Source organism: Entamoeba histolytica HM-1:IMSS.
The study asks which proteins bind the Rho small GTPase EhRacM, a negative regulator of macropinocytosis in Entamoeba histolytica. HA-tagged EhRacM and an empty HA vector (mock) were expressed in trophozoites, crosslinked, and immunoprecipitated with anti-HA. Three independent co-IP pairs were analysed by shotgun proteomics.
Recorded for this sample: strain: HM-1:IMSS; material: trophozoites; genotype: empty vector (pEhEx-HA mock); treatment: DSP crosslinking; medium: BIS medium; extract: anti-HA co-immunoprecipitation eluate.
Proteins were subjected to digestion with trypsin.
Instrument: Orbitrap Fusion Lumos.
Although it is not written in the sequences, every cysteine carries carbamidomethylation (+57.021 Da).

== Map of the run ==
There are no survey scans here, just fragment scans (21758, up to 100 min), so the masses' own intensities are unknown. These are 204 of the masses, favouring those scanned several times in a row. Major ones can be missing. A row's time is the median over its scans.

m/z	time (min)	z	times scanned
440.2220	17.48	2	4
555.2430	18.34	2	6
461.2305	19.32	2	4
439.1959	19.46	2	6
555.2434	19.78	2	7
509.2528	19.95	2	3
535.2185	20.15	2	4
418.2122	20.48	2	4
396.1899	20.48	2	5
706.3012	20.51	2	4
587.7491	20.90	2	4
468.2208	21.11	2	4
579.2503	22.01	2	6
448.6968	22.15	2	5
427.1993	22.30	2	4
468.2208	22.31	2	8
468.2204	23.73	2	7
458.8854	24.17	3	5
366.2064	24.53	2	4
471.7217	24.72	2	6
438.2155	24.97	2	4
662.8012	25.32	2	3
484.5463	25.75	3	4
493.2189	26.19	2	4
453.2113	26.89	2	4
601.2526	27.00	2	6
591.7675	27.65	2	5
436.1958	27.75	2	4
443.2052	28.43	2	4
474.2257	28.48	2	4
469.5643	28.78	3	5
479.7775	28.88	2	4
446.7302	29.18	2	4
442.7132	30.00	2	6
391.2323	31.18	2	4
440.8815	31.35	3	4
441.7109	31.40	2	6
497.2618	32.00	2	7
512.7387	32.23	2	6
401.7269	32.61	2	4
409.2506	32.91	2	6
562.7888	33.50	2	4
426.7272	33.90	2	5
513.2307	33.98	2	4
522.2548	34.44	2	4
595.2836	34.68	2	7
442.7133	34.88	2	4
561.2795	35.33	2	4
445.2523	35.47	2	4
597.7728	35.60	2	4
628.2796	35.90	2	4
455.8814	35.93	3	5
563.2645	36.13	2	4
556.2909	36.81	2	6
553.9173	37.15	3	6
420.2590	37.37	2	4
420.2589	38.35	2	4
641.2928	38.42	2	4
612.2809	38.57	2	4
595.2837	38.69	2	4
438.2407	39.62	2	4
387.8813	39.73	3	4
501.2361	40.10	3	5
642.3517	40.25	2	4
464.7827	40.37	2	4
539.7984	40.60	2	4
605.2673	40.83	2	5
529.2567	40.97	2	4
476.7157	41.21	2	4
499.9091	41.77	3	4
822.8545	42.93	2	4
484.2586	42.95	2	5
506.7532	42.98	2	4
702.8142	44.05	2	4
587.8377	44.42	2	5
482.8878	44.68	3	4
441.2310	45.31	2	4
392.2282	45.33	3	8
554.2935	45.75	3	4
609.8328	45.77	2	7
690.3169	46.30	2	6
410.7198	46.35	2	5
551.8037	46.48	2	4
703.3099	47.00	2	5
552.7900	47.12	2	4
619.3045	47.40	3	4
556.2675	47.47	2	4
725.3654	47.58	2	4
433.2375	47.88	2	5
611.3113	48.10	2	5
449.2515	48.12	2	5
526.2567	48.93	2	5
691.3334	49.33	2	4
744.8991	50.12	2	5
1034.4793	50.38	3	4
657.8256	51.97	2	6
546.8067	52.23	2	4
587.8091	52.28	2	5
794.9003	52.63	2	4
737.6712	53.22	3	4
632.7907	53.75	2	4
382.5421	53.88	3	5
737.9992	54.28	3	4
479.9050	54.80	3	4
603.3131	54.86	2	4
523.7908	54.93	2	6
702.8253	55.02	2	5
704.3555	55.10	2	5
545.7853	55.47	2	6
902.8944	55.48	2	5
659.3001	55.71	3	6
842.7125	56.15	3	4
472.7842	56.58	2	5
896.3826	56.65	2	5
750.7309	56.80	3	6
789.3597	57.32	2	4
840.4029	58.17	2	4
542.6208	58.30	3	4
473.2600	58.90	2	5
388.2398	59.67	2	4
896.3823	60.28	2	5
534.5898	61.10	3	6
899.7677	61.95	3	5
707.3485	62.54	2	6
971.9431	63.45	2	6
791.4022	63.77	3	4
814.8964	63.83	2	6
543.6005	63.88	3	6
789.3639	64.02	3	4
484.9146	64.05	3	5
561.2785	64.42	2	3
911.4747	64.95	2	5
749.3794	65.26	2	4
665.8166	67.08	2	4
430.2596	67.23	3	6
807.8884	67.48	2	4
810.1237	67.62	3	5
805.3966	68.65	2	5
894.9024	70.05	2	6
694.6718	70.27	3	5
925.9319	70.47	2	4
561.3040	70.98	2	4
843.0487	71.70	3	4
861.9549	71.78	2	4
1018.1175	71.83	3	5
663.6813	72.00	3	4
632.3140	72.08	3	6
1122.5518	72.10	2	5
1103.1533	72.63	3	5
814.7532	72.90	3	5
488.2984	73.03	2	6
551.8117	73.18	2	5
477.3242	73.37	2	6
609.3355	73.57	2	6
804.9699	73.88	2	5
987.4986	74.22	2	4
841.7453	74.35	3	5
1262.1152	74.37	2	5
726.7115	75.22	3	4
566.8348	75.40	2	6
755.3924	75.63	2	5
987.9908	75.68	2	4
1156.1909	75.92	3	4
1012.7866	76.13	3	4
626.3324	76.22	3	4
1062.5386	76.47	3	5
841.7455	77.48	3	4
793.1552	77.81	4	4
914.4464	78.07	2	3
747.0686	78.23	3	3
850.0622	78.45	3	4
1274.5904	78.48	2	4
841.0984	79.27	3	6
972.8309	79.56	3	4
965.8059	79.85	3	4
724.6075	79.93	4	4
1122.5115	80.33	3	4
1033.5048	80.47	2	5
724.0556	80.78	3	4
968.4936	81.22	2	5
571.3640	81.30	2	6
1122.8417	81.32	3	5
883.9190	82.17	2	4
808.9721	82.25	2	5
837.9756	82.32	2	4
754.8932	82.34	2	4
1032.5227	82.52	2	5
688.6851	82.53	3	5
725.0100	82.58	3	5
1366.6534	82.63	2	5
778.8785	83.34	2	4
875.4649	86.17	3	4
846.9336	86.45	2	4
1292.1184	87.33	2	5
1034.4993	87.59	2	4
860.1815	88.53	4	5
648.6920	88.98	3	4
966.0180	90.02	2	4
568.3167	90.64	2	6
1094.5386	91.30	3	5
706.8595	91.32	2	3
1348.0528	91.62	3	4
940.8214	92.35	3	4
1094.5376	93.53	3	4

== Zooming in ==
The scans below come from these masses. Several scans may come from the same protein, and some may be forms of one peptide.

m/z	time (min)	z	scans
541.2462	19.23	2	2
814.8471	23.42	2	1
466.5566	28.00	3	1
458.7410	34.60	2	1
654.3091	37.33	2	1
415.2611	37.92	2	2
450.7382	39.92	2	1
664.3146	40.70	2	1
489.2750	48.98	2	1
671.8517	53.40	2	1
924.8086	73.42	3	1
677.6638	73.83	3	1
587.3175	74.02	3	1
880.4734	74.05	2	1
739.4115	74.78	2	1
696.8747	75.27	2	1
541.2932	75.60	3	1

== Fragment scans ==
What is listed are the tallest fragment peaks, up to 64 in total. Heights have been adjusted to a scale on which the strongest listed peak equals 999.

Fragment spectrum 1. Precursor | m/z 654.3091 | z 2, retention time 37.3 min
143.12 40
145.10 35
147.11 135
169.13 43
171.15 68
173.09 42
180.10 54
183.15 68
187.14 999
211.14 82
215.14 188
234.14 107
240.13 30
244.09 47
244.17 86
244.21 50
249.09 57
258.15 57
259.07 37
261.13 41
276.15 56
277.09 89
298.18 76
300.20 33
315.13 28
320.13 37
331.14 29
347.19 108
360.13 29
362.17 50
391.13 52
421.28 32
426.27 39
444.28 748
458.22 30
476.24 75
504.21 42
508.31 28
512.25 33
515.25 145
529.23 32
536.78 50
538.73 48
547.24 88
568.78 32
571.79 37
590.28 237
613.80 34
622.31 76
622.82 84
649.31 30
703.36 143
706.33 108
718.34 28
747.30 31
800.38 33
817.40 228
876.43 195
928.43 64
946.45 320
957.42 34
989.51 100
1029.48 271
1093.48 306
Plausible peptides:
  TLM(ox)ENINEAEK: near certain, 99%
Assigned peaks: 147.11 is y1 | 276.15 is y2 | 347.19 is y3 | 476.24 is y4 | 590.28 is y5 | 703.36 is y6 | 817.40 is y7 | 946.45 is y8 | 1093.48 is y9 | 547.24 is y9^2 | 215.14 is b2 | 362.17 is b3 | 718.34 is b6 | 258.15 is y2-H2O | 458.22 is y4-H2O | 800.38 is y7-NH3 | 928.43 is y8-H2O | 1029.48 is y9-CH4SO | 515.25 is y9-CH4SO^2 | 538.73 is y9-NH3^2 | 298.18 is b3-CH4SO | 187.14 is a2 | 622.31 is precursor-CH4SO^2 | 244.09 is int(EN) | 249.09 is int(M(ox)E-CO) | 259.07 is int(M(ox)E-H2O) | 261.13 is int(LM(ox)) | 277.09 is int(M(ox)E) | 315.13 is int(NEA) | 391.13 is int(M(ox)EN) | 504.21 is int(LM(ox)EN) | 622.82 is precursor-CH4SO^2 iso1

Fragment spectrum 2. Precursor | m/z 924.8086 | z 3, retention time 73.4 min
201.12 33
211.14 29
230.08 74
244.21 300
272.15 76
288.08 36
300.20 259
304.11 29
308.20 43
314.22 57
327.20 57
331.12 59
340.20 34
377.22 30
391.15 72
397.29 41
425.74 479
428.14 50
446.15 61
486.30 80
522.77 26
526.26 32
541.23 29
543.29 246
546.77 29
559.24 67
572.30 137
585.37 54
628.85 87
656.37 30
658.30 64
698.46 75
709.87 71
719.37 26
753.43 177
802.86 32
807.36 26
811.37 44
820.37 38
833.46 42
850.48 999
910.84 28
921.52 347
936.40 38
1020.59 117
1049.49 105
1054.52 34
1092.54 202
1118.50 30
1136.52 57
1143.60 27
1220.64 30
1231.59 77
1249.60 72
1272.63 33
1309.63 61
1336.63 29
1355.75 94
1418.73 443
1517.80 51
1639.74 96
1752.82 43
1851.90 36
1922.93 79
Plausible peptides:
  DNTPEIHEISLSTSDLVAPPLPPSSR: near certain, 99%
Assigned peaks: 543.29 is y5 | 272.15 is y5^2 | 656.37 is y6 | 753.43 is y7 | 377.22 is y7^2 | 850.48 is y8 | 425.74 is y8^2 | 921.52 is y9 | 1020.59 is y10 | 230.08 is b2 | 331.12 is b3 | 807.36 is b7 | 936.40 is b8 | 1049.49 is b9 | 1136.52 is b10 | 1249.60 is b11 | 1336.63 is b12 | 1639.74 is b15 | 820.37 is b15^2 | 1752.82 is b16 | 1851.90 is b17 | 1922.93 is b18 | 526.26 is y5-NH3 | 833.46 is y8-NH3 | 1118.50 is b10-H2O | 1231.59 is b11-H2O | 811.37 is b15-H2O^2 | 201.12 is int(IS) | 211.14 is int(PL) | 304.11 is int(TSD) | 308.20 is int(PPL) | 391.15 is int(STSD) | 719.37 is int(PEIHEI)

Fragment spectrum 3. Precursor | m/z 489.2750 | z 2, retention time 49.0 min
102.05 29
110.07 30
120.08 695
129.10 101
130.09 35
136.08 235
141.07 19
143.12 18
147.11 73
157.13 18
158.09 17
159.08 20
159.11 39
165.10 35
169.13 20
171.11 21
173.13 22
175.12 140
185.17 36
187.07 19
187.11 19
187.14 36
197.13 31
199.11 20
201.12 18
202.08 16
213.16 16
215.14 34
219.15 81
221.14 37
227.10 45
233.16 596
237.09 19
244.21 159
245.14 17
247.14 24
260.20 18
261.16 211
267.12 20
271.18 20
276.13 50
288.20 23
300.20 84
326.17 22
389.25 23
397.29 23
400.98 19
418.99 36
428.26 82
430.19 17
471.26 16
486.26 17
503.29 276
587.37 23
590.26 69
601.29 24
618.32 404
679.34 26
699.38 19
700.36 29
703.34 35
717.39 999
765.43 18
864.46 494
Plausible peptides:
  IFVDNTIR: near certain, 99%
Assigned peaks: 175.12 is y1 | 288.20 is y2 | 389.25 is y3 | 503.29 is y4 | 618.32 is y5 | 717.39 is y6 | 864.46 is y7 | 261.16 is b2 | 158.09 is y1-NH3 | 271.18 is y2-NH3 | 486.26 is y4-NH3 | 601.29 is y5-NH3 | 699.38 is y6-H2O | 700.36 is y6-NH3 | 233.16 is a2 | 187.14 is int(TI-CO) | 197.13 is int(TI-H2O) | 215.14 is int(TI) | 219.15 is int(FV-CO) | 247.14 is int(FV) | 430.19 is int(VDNT) | 120.08 is imm(F)

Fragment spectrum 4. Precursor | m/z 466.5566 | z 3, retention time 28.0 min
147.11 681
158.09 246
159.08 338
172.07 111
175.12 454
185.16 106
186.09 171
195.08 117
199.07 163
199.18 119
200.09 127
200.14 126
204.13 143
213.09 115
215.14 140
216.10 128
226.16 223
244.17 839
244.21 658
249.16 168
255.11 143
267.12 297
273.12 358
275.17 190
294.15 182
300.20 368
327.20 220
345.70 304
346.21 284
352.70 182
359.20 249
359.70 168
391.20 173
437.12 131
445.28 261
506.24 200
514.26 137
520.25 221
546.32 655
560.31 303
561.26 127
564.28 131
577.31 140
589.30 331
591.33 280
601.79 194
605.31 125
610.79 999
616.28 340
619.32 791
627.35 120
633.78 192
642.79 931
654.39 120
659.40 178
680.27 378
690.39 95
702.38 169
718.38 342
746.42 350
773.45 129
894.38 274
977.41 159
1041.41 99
Plausible peptides:
  IYRGEVCEM(ox)PK: near certain, 99%
Assigned peaks: 147.11 is y1 | 244.17 is y2 | 391.20 is y3 | 520.25 is y4 | 680.27 is y5 | 561.26 is y9^2 | 642.79 is y10^2 | 619.32 is b5 | 359.70 is b6^2 | 226.16 is y2-H2O | 327.20 is y3-CH4SO | 616.28 is y5-CH4SO | 610.79 is y10-CH4SO^2 | 633.78 is y10-H2O^2 | 249.16 is a2 | 591.33 is a5 | 437.12 is int(CEM(ox)) | 506.24 is int(YRGE)

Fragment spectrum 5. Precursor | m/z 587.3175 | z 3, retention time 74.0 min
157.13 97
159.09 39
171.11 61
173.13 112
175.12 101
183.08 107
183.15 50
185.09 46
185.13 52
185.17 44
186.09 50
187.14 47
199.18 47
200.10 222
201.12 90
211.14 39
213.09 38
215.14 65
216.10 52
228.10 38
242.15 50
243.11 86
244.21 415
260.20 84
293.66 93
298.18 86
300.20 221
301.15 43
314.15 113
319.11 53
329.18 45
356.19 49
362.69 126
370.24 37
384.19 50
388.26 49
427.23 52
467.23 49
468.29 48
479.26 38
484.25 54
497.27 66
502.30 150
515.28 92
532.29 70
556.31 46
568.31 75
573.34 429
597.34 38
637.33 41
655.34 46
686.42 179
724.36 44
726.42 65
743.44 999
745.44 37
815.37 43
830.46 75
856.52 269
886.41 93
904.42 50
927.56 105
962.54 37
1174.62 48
Plausible peptides:
  AQTTLASCAIGIANQLK: near certain, 99%
Assigned peaks: 260.20 is y2 | 388.26 is y3 | 502.30 is y4 | 573.34 is y5 | 686.42 is y6 | 743.44 is y7 | 856.52 is y8 | 927.56 is y9 | 1174.62 is y11 | 200.10 is b2 | 301.15 is b3 | 515.28 is b5 | 904.42 is b9 | 370.24 is y3-H2O | 556.31 is y5-NH3 | 726.42 is y7-NH3 | 183.08 is b2-NH3 | 384.19 is b4-H2O | 497.27 is b5-H2O | 568.31 is b6-H2O | 655.34 is b7-H2O | 815.37 is b8-H2O | 886.41 is b9-H2O | 157.13 is int(LA-CO) | 171.11 is int(IG) | 185.13 is int(LA) | 186.09 is int(AN) | 187.14 is int(TL-CO) | 215.14 is int(TL) | 242.15 is int(QL) | 243.11 is int(NQ) | 314.15 is int(ANQ) | 319.11 is int(ASC) | 356.19 is int(NQL) | 427.23 is int(IANQ)

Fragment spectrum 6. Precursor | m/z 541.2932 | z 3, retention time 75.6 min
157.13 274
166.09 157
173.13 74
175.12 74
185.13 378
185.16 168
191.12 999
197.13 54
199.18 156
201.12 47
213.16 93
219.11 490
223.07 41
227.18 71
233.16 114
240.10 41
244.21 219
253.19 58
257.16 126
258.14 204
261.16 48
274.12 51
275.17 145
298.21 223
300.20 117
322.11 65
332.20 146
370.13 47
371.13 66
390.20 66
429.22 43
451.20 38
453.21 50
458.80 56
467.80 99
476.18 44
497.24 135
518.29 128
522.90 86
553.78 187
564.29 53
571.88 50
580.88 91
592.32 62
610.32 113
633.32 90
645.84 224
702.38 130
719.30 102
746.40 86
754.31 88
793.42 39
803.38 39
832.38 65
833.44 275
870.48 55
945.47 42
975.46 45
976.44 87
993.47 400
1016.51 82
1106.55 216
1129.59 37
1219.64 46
Plausible peptides:
  AFLALLCSLDKDQK: near certain, 99%
Assigned peaks: 275.17 is y2 | 390.20 is y3 | 518.29 is y4 | 633.32 is y5 | 746.40 is y6 | 833.44 is y7 | 993.47 is y8 | 497.24 is y8^2 | 1106.55 is y9 | 553.78 is y9^2 | 1219.64 is y10 | 610.32 is y10^2 | 645.84 is y11^2 | 702.38 is y12^2 | 219.11 is b2 | 332.20 is b3 | 257.16 is y2-H2O | 258.14 is y2-NH3 | 975.46 is y8-H2O | 976.44 is y8-NH3 | 191.12 is a2 | 157.13 is int(LA-CO) | 173.13 is int(SL-CO) | 185.13 is int(LA) | 199.18 is int(LL-CO) | 201.12 is int(SL) | 227.18 is int(LL) | 233.16 is int(FL-CO) | 261.16 is int(FL) | 274.12 is int(LC) | 298.21 is int(LAL) | 476.18 is int(CSLD)

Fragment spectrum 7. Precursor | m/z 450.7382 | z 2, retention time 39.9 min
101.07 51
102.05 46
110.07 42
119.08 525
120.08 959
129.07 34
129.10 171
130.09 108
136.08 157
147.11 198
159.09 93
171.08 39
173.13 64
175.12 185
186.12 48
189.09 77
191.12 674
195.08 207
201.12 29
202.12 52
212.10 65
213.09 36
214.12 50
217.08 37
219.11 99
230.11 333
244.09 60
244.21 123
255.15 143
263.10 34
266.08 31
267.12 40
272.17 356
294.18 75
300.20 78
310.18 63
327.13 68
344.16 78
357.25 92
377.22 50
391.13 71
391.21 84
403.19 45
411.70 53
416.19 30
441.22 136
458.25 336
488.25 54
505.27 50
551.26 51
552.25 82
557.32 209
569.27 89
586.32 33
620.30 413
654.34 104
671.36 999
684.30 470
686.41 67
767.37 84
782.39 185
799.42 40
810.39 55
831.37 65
Plausible peptides:
  TQNVWPR: near certain, 99%
Assigned peaks: 175.12 is y1 | 272.17 is y2 | 458.25 is y3 | 557.32 is y4 | 671.36 is y5 | 799.42 is y6 | 230.11 is b2 | 344.16 is b3 | 255.15 is y2-NH3 | 654.34 is y5-NH3 | 782.39 is y6-NH3 | 212.10 is b2-H2O | 213.09 is b2-NH3 | 327.13 is b3-NH3 | 202.12 is a2 | 101.07 is imm(Q) | 159.09 is imm(W)
Another precursor seems to contribute: AFDQM(ox)FK (2+), giving 147.11 is y1 | 219.11 is b2 | 294.18 is y2 | 441.22 is y3 | 569.27 is y4 | 684.30 is y5 | 831.37 is y6

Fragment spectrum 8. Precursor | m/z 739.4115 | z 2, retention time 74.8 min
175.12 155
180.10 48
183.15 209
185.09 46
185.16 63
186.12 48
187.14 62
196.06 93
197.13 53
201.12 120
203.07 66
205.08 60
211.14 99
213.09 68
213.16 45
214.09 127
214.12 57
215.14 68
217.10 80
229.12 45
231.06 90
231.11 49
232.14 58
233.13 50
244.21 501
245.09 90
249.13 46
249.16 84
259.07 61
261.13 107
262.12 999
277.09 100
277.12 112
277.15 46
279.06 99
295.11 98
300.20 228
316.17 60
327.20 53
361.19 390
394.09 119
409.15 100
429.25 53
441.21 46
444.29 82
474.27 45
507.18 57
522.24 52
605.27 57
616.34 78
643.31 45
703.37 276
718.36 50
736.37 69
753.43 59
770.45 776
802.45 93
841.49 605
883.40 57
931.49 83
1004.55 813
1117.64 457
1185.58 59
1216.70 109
Plausible peptides:
  FNVLYAPITGLNR: near certain, 99%
Assigned peaks: 175.12 is y1 | 770.45 is y7 | 841.49 is y8 | 1004.55 is y9 | 1117.64 is y10 | 1216.70 is y11 | 262.12 is b2 | 361.19 is b3 | 474.27 is b4 | 753.43 is y7-NH3 | 245.09 is b2-NH3 | 183.15 is int(PI-CO) | 185.16 is int(VL-CO) | 186.12 is int(NV-CO) | 187.14 is int(IT-CO) | 197.13 is int(IT-H2O) | 211.14 is int(PI) | 213.16 is int(VL) | 214.12 is int(NV) | 215.14 is int(IT) | 249.16 is int(LY-CO) | 277.15 is int(LY) | 327.20 is int(NVL)

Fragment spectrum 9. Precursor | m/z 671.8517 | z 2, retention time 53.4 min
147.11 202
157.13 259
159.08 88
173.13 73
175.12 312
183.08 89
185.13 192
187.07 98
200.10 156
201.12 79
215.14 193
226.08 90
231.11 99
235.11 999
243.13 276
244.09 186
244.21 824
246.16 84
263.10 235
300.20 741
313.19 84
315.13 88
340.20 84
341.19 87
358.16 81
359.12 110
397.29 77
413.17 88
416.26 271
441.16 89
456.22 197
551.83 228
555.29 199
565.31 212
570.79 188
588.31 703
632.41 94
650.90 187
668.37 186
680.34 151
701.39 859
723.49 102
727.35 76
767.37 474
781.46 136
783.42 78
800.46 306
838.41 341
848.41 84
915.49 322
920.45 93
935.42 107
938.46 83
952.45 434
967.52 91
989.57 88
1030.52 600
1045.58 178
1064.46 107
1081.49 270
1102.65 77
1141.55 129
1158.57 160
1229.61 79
Plausible peptides:
  LAQDDVLGDAVAR: near certain, 99%
Assigned peaks: 175.12 is y1 | 246.16 is y2 | 416.26 is y4 | 588.31 is y6 | 701.39 is y7 | 800.46 is y8 | 915.49 is y9 | 1030.52 is y10 | 1158.57 is y11 | 1229.61 is y12 | 185.13 is b2 | 313.19 is b3 | 1141.55 is y11-NH3 | 570.79 is y11-H2O^2 | 157.13 is a2 | 244.09 is int(GDA) | 315.13 is int(AQD) | 359.12 is int(QDD)
Another precursor seems to contribute: DFENASDNYLR (2+), giving 263.10 is b2 | 565.31 is y4 | 680.34 is y5 | 767.37 is y6 | 838.41 is y7 | 952.45 is y8 | 1081.49 is y9

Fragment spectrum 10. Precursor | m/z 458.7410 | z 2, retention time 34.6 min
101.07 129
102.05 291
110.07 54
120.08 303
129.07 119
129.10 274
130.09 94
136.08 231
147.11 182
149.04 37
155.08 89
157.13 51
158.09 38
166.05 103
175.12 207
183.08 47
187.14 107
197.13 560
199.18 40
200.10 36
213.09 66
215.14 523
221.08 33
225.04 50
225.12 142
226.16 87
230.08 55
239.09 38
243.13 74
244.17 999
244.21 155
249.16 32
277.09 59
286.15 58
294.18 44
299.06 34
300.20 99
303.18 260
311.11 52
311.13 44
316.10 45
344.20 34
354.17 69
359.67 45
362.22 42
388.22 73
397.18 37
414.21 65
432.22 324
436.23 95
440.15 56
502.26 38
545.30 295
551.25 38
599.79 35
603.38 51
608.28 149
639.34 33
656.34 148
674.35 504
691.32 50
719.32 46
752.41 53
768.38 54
Plausible peptides:
  EIEIEQR: near certain, 99%
Assigned peaks: 175.12 is y1 | 303.18 is y2 | 432.22 is y3 | 545.30 is y4 | 674.35 is y5 | 243.13 is b2 | 158.09 is y1-NH3 | 286.15 is y2-NH3 | 414.21 is y3-H2O | 656.34 is y5-H2O | 225.12 is b2-H2O | 354.17 is b3-H2O | 102.05 is a1 | 215.14 is a2 | 101.07 is imm(Q)

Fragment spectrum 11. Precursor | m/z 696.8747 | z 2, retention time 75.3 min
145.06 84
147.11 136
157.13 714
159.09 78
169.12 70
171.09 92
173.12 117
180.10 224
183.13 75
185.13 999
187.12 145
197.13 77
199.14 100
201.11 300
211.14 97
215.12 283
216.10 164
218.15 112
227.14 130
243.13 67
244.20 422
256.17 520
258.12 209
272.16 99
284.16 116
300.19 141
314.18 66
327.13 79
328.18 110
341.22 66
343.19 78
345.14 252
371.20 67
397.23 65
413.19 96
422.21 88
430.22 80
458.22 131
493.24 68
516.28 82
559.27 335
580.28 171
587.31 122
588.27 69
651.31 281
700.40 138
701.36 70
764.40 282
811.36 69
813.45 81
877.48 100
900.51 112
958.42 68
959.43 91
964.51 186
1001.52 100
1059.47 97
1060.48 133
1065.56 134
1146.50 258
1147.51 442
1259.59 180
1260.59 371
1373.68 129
Plausible peptides:
  VDLTSLLASAM(ox)QK: near certain, 99%
Assigned peaks: 422.21 is y3 | 493.24 is y4 | 580.28 is y5 | 651.31 is y6 | 764.40 is y7 | 877.48 is y8 | 964.51 is y9 | 1065.56 is y10 | 516.28 is y5-CH4SO | 587.31 is y6-CH4SO | 700.40 is y7-CH4SO | 900.51 is y9-CH4SO | 300.19 is a3
Another precursor seems to contribute: IAALSGAEILSTFDHPDEAK (3+), giving 185.13 is b2 | 218.15 is y2 | 256.17 is b3 | 559.27 is y5 | 811.36 is y7 | 958.42 is y8 | 1059.47 is y9 | 1146.50 is y10 | 1259.59 is y11

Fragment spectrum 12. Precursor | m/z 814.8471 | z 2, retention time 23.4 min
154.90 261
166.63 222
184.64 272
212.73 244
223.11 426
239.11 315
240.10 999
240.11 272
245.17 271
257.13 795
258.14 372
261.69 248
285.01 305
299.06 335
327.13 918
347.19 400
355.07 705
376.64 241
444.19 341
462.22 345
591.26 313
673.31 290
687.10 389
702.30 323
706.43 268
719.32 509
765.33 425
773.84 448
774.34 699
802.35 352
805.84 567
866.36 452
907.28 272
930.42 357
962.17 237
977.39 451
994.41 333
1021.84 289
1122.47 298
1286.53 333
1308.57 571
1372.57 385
Plausible peptides:
  QQSYQQM(ox)QEDAEK: near certain, 99%
Assigned peaks: 347.19 is y3 | 462.22 is y4 | 591.26 is y5 | 719.32 is y6 | 866.36 is y7 | 994.41 is y8 | 1122.47 is y9 | 1372.57 is y11 | 257.13 is b2 | 258.14 is y2-H2O | 702.30 is y6-NH3 | 802.35 is y7-CH4SO | 930.42 is y8-CH4SO | 977.39 is y8-NH3 | 1308.57 is y11-CH4SO | 239.11 is b2-H2O | 240.10 is b2-NH3 | 327.13 is b3-NH3 | 805.84 is precursor-H2O^2

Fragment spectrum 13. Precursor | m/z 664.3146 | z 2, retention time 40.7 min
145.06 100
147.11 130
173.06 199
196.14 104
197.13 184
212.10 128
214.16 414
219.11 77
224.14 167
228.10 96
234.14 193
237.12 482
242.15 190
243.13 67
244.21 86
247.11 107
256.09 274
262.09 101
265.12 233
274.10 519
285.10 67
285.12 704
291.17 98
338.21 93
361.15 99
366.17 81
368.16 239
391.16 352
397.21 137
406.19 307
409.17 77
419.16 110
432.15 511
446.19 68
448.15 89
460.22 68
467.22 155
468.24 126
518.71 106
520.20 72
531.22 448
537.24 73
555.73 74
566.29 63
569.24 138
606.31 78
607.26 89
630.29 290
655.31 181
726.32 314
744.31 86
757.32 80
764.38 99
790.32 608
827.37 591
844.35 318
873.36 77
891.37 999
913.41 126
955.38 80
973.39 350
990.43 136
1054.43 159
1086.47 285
Plausible peptides:
  QLIESCEAYSK: near certain, 99%
Assigned peaks: 147.11 is y1 | 234.14 is y2 | 397.21 is y3 | 468.24 is y4 | 757.32 is y6 | 844.35 is y7 | 973.39 is y8 | 1086.47 is y9 | 242.15 is b2 | 955.38 is y8-H2O | 224.14 is b2-H2O | 338.21 is b3-NH3 | 913.41 is b8-H2O | 214.16 is a2 | 655.31 is precursor-H2O^2 | 448.15 is int(SCEA)

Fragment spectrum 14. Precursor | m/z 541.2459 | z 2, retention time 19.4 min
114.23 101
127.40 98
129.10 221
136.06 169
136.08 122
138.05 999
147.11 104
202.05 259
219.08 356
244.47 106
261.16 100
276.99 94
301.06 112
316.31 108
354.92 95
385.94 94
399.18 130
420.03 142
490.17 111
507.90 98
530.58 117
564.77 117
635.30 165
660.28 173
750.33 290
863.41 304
Plausible peptides:
  AM(ox)IDSTDANK: near certain, 99%
Assigned peaks: 147.11 is y1 | 261.16 is y2 | 635.30 is y6 | 750.33 is y7 | 863.41 is y8 | 219.08 is b2 | 129.10 is y1-H2O

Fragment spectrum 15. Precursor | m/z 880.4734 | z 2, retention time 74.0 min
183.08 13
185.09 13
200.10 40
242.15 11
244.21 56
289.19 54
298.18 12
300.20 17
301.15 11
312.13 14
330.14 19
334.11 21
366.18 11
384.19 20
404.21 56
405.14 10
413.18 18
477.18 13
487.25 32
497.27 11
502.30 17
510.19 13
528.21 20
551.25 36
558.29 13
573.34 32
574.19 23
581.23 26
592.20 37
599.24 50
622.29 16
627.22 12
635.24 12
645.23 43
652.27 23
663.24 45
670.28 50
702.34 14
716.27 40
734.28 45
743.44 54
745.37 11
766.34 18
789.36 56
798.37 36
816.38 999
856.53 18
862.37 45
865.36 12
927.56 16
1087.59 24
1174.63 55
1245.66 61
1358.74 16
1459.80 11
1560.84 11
The same neutral mass as scan 5, in a different charge state and at about the same time. Recurring here: that scan's b2, b3, y4, y5, y7, y8, y9 and y11.
Plausible peptides:
  AQTTLASCAIGIANQLK: near certain, 99%
Assigned peaks: 502.30 is y4 | 573.34 is y5 | 743.44 is y7 | 856.53 is y8 | 927.56 is y9 | 1087.59 is y10 | 1174.63 is y11 | 1245.66 is y12 | 1358.74 is y13 | 1459.80 is y14 | 1560.84 is y15 | 200.10 is b2 | 301.15 is b3 | 183.08 is b2-NH3 | 384.19 is b4-H2O | 497.27 is b5-H2O

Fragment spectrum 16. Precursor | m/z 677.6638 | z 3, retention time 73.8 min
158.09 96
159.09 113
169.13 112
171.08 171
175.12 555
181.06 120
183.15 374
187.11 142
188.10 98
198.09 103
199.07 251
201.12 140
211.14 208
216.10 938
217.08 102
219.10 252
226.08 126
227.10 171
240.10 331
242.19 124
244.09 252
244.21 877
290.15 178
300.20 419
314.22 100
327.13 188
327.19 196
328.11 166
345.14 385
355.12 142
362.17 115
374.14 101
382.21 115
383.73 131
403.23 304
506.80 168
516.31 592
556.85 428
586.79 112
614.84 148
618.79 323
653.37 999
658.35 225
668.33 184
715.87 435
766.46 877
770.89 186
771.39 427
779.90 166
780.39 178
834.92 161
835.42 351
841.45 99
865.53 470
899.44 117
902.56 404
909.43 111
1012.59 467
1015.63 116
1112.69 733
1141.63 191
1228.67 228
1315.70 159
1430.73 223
Plausible peptides:
  TNEQQDSSEFVLHLIDR: near certain, 99%
Assigned peaks: 175.12 is y1 | 290.15 is y2 | 403.23 is y3 | 516.31 is y4 | 653.37 is y5 | 327.19 is y5^2 | 766.46 is y6 | 383.73 is y6^2 | 865.53 is y7 | 1012.59 is y8 | 506.80 is y8^2 | 1141.63 is y9 | 1228.67 is y10 | 614.84 is y10^2 | 1315.70 is y11 | 658.35 is y11^2 | 1430.73 is y12 | 715.87 is y12^2 | 779.90 is y13^2 | 216.10 is b2 | 345.14 is b3 | 158.09 is y1-NH3 | 770.89 is y13-H2O^2 | 771.39 is y13-NH3^2 | 834.92 is y14-H2O^2 | 835.42 is y14-NH3^2 | 899.44 is y15-H2O^2 | 198.09 is b2-H2O | 199.07 is b2-NH3 | 327.13 is b3-H2O | 328.11 is b3-NH3 | 188.10 is a2 | 217.08 is int(SE) | 226.08 is int(NE-H2O) | 244.09 is int(NE) | 780.39 is y13^2 iso1

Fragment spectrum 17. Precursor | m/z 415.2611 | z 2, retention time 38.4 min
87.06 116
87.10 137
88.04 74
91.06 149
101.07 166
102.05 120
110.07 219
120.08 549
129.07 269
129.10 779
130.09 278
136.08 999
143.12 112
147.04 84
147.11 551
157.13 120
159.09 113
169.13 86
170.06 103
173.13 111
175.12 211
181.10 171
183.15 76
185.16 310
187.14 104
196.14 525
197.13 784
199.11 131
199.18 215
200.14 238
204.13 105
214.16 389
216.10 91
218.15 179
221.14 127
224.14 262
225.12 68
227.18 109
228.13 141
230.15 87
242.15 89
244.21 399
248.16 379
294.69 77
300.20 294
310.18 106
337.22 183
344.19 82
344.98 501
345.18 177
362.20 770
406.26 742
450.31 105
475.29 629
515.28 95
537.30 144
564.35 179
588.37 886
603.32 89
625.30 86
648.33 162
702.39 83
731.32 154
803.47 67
Plausible peptides:
  QILINTK: near certain, 99%
Assigned peaks: 147.11 is y1 | 248.16 is y2 | 362.20 is y3 | 475.29 is y4 | 588.37 is y5 | 294.69 is y5^2 | 242.15 is b2 | 129.10 is y1-H2O | 130.09 is y1-NH3 | 230.15 is y2-H2O | 344.19 is y3-H2O | 345.18 is y3-NH3 | 224.14 is b2-H2O | 225.12 is b2-NH3 | 337.22 is b3-H2O | 450.31 is b4-H2O | 564.35 is b5-H2O | 101.07 is a1 | 214.16 is a2 | 406.26 is precursor-H2O^2 | 87.06 is imm(N)

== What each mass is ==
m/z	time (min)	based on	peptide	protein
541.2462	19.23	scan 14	AM(ox)IDSTDANK	Uncharacterized protein (C4LY33)
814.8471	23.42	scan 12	QQSYQQM(ox)QEDAEK	Uncharacterized protein (C4LY33)
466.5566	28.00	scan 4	IYRGEVCEM(ox)PK	WH2 domain-containing protein (C4M0H3)
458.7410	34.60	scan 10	EIEIEQR	Uncharacterized protein (C4LY33)
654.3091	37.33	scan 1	TLM(ox)ENINEAEK	WH2 domain-containing protein (C4M0H3)
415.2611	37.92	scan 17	QILINTK	WH2 domain-containing protein (C4M0H3)
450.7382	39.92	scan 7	TQNVWPR	WH2 domain-containing protein (C4M0H3)
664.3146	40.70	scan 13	QLIESCEAYSK	WH2 domain-containing protein (C4M0H3)
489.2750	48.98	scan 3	IFVDNTIR	WH2 domain-containing protein (C4M0H3)
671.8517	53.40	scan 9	LAQDDVLGDAVAR	Uncharacterized protein (C4LY33)
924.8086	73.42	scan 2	DNTPEIHEISLSTSDLVAPPLPPSSR	WH2 domain-containing protein (C4M0H3)
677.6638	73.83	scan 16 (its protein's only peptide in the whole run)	TNEQQDSSEFVLHLIDR	Ubiquitin carboxyl-terminal hydrolase (C4LUJ2) (rests on one peptide)
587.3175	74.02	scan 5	AQTTLASCAIGIANQLK	WH2 domain-containing protein (C4M0H3)
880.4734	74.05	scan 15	AQTTLASCAIGIANQLK	WH2 domain-containing protein (C4M0H3)
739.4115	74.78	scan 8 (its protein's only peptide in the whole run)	FNVLYAPITGLNR	Protein kinase domain containing protein (C4MA39) (rests on one peptide)
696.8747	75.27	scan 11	VDLTSLLASAM(ox)QK	WH2 domain-containing protein (C4M0H3)
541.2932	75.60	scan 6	AFLALLCSLDKDQK	Uncharacterized protein (C4LY33)

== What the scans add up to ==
- Scans 1, 2, 3, 4, 5, 7, 11, 13, 15 and 17: 9 peptides of WH2 domain-containing protein (EHI_007000, C4M0H3). These scans cover residues 24-51, 87-105, 143-153, 212-218, 229-235, 289-314 and 433-445 of its 468 residues.
- Scans 6, 9, 10, 12 and 14: 5 peptides of Uncharacterized protein (EHI_177190, C4LY33). These scans cover residues 30-43, 109-118, 129-141, 198-204 and 465-477 of its 713 residues.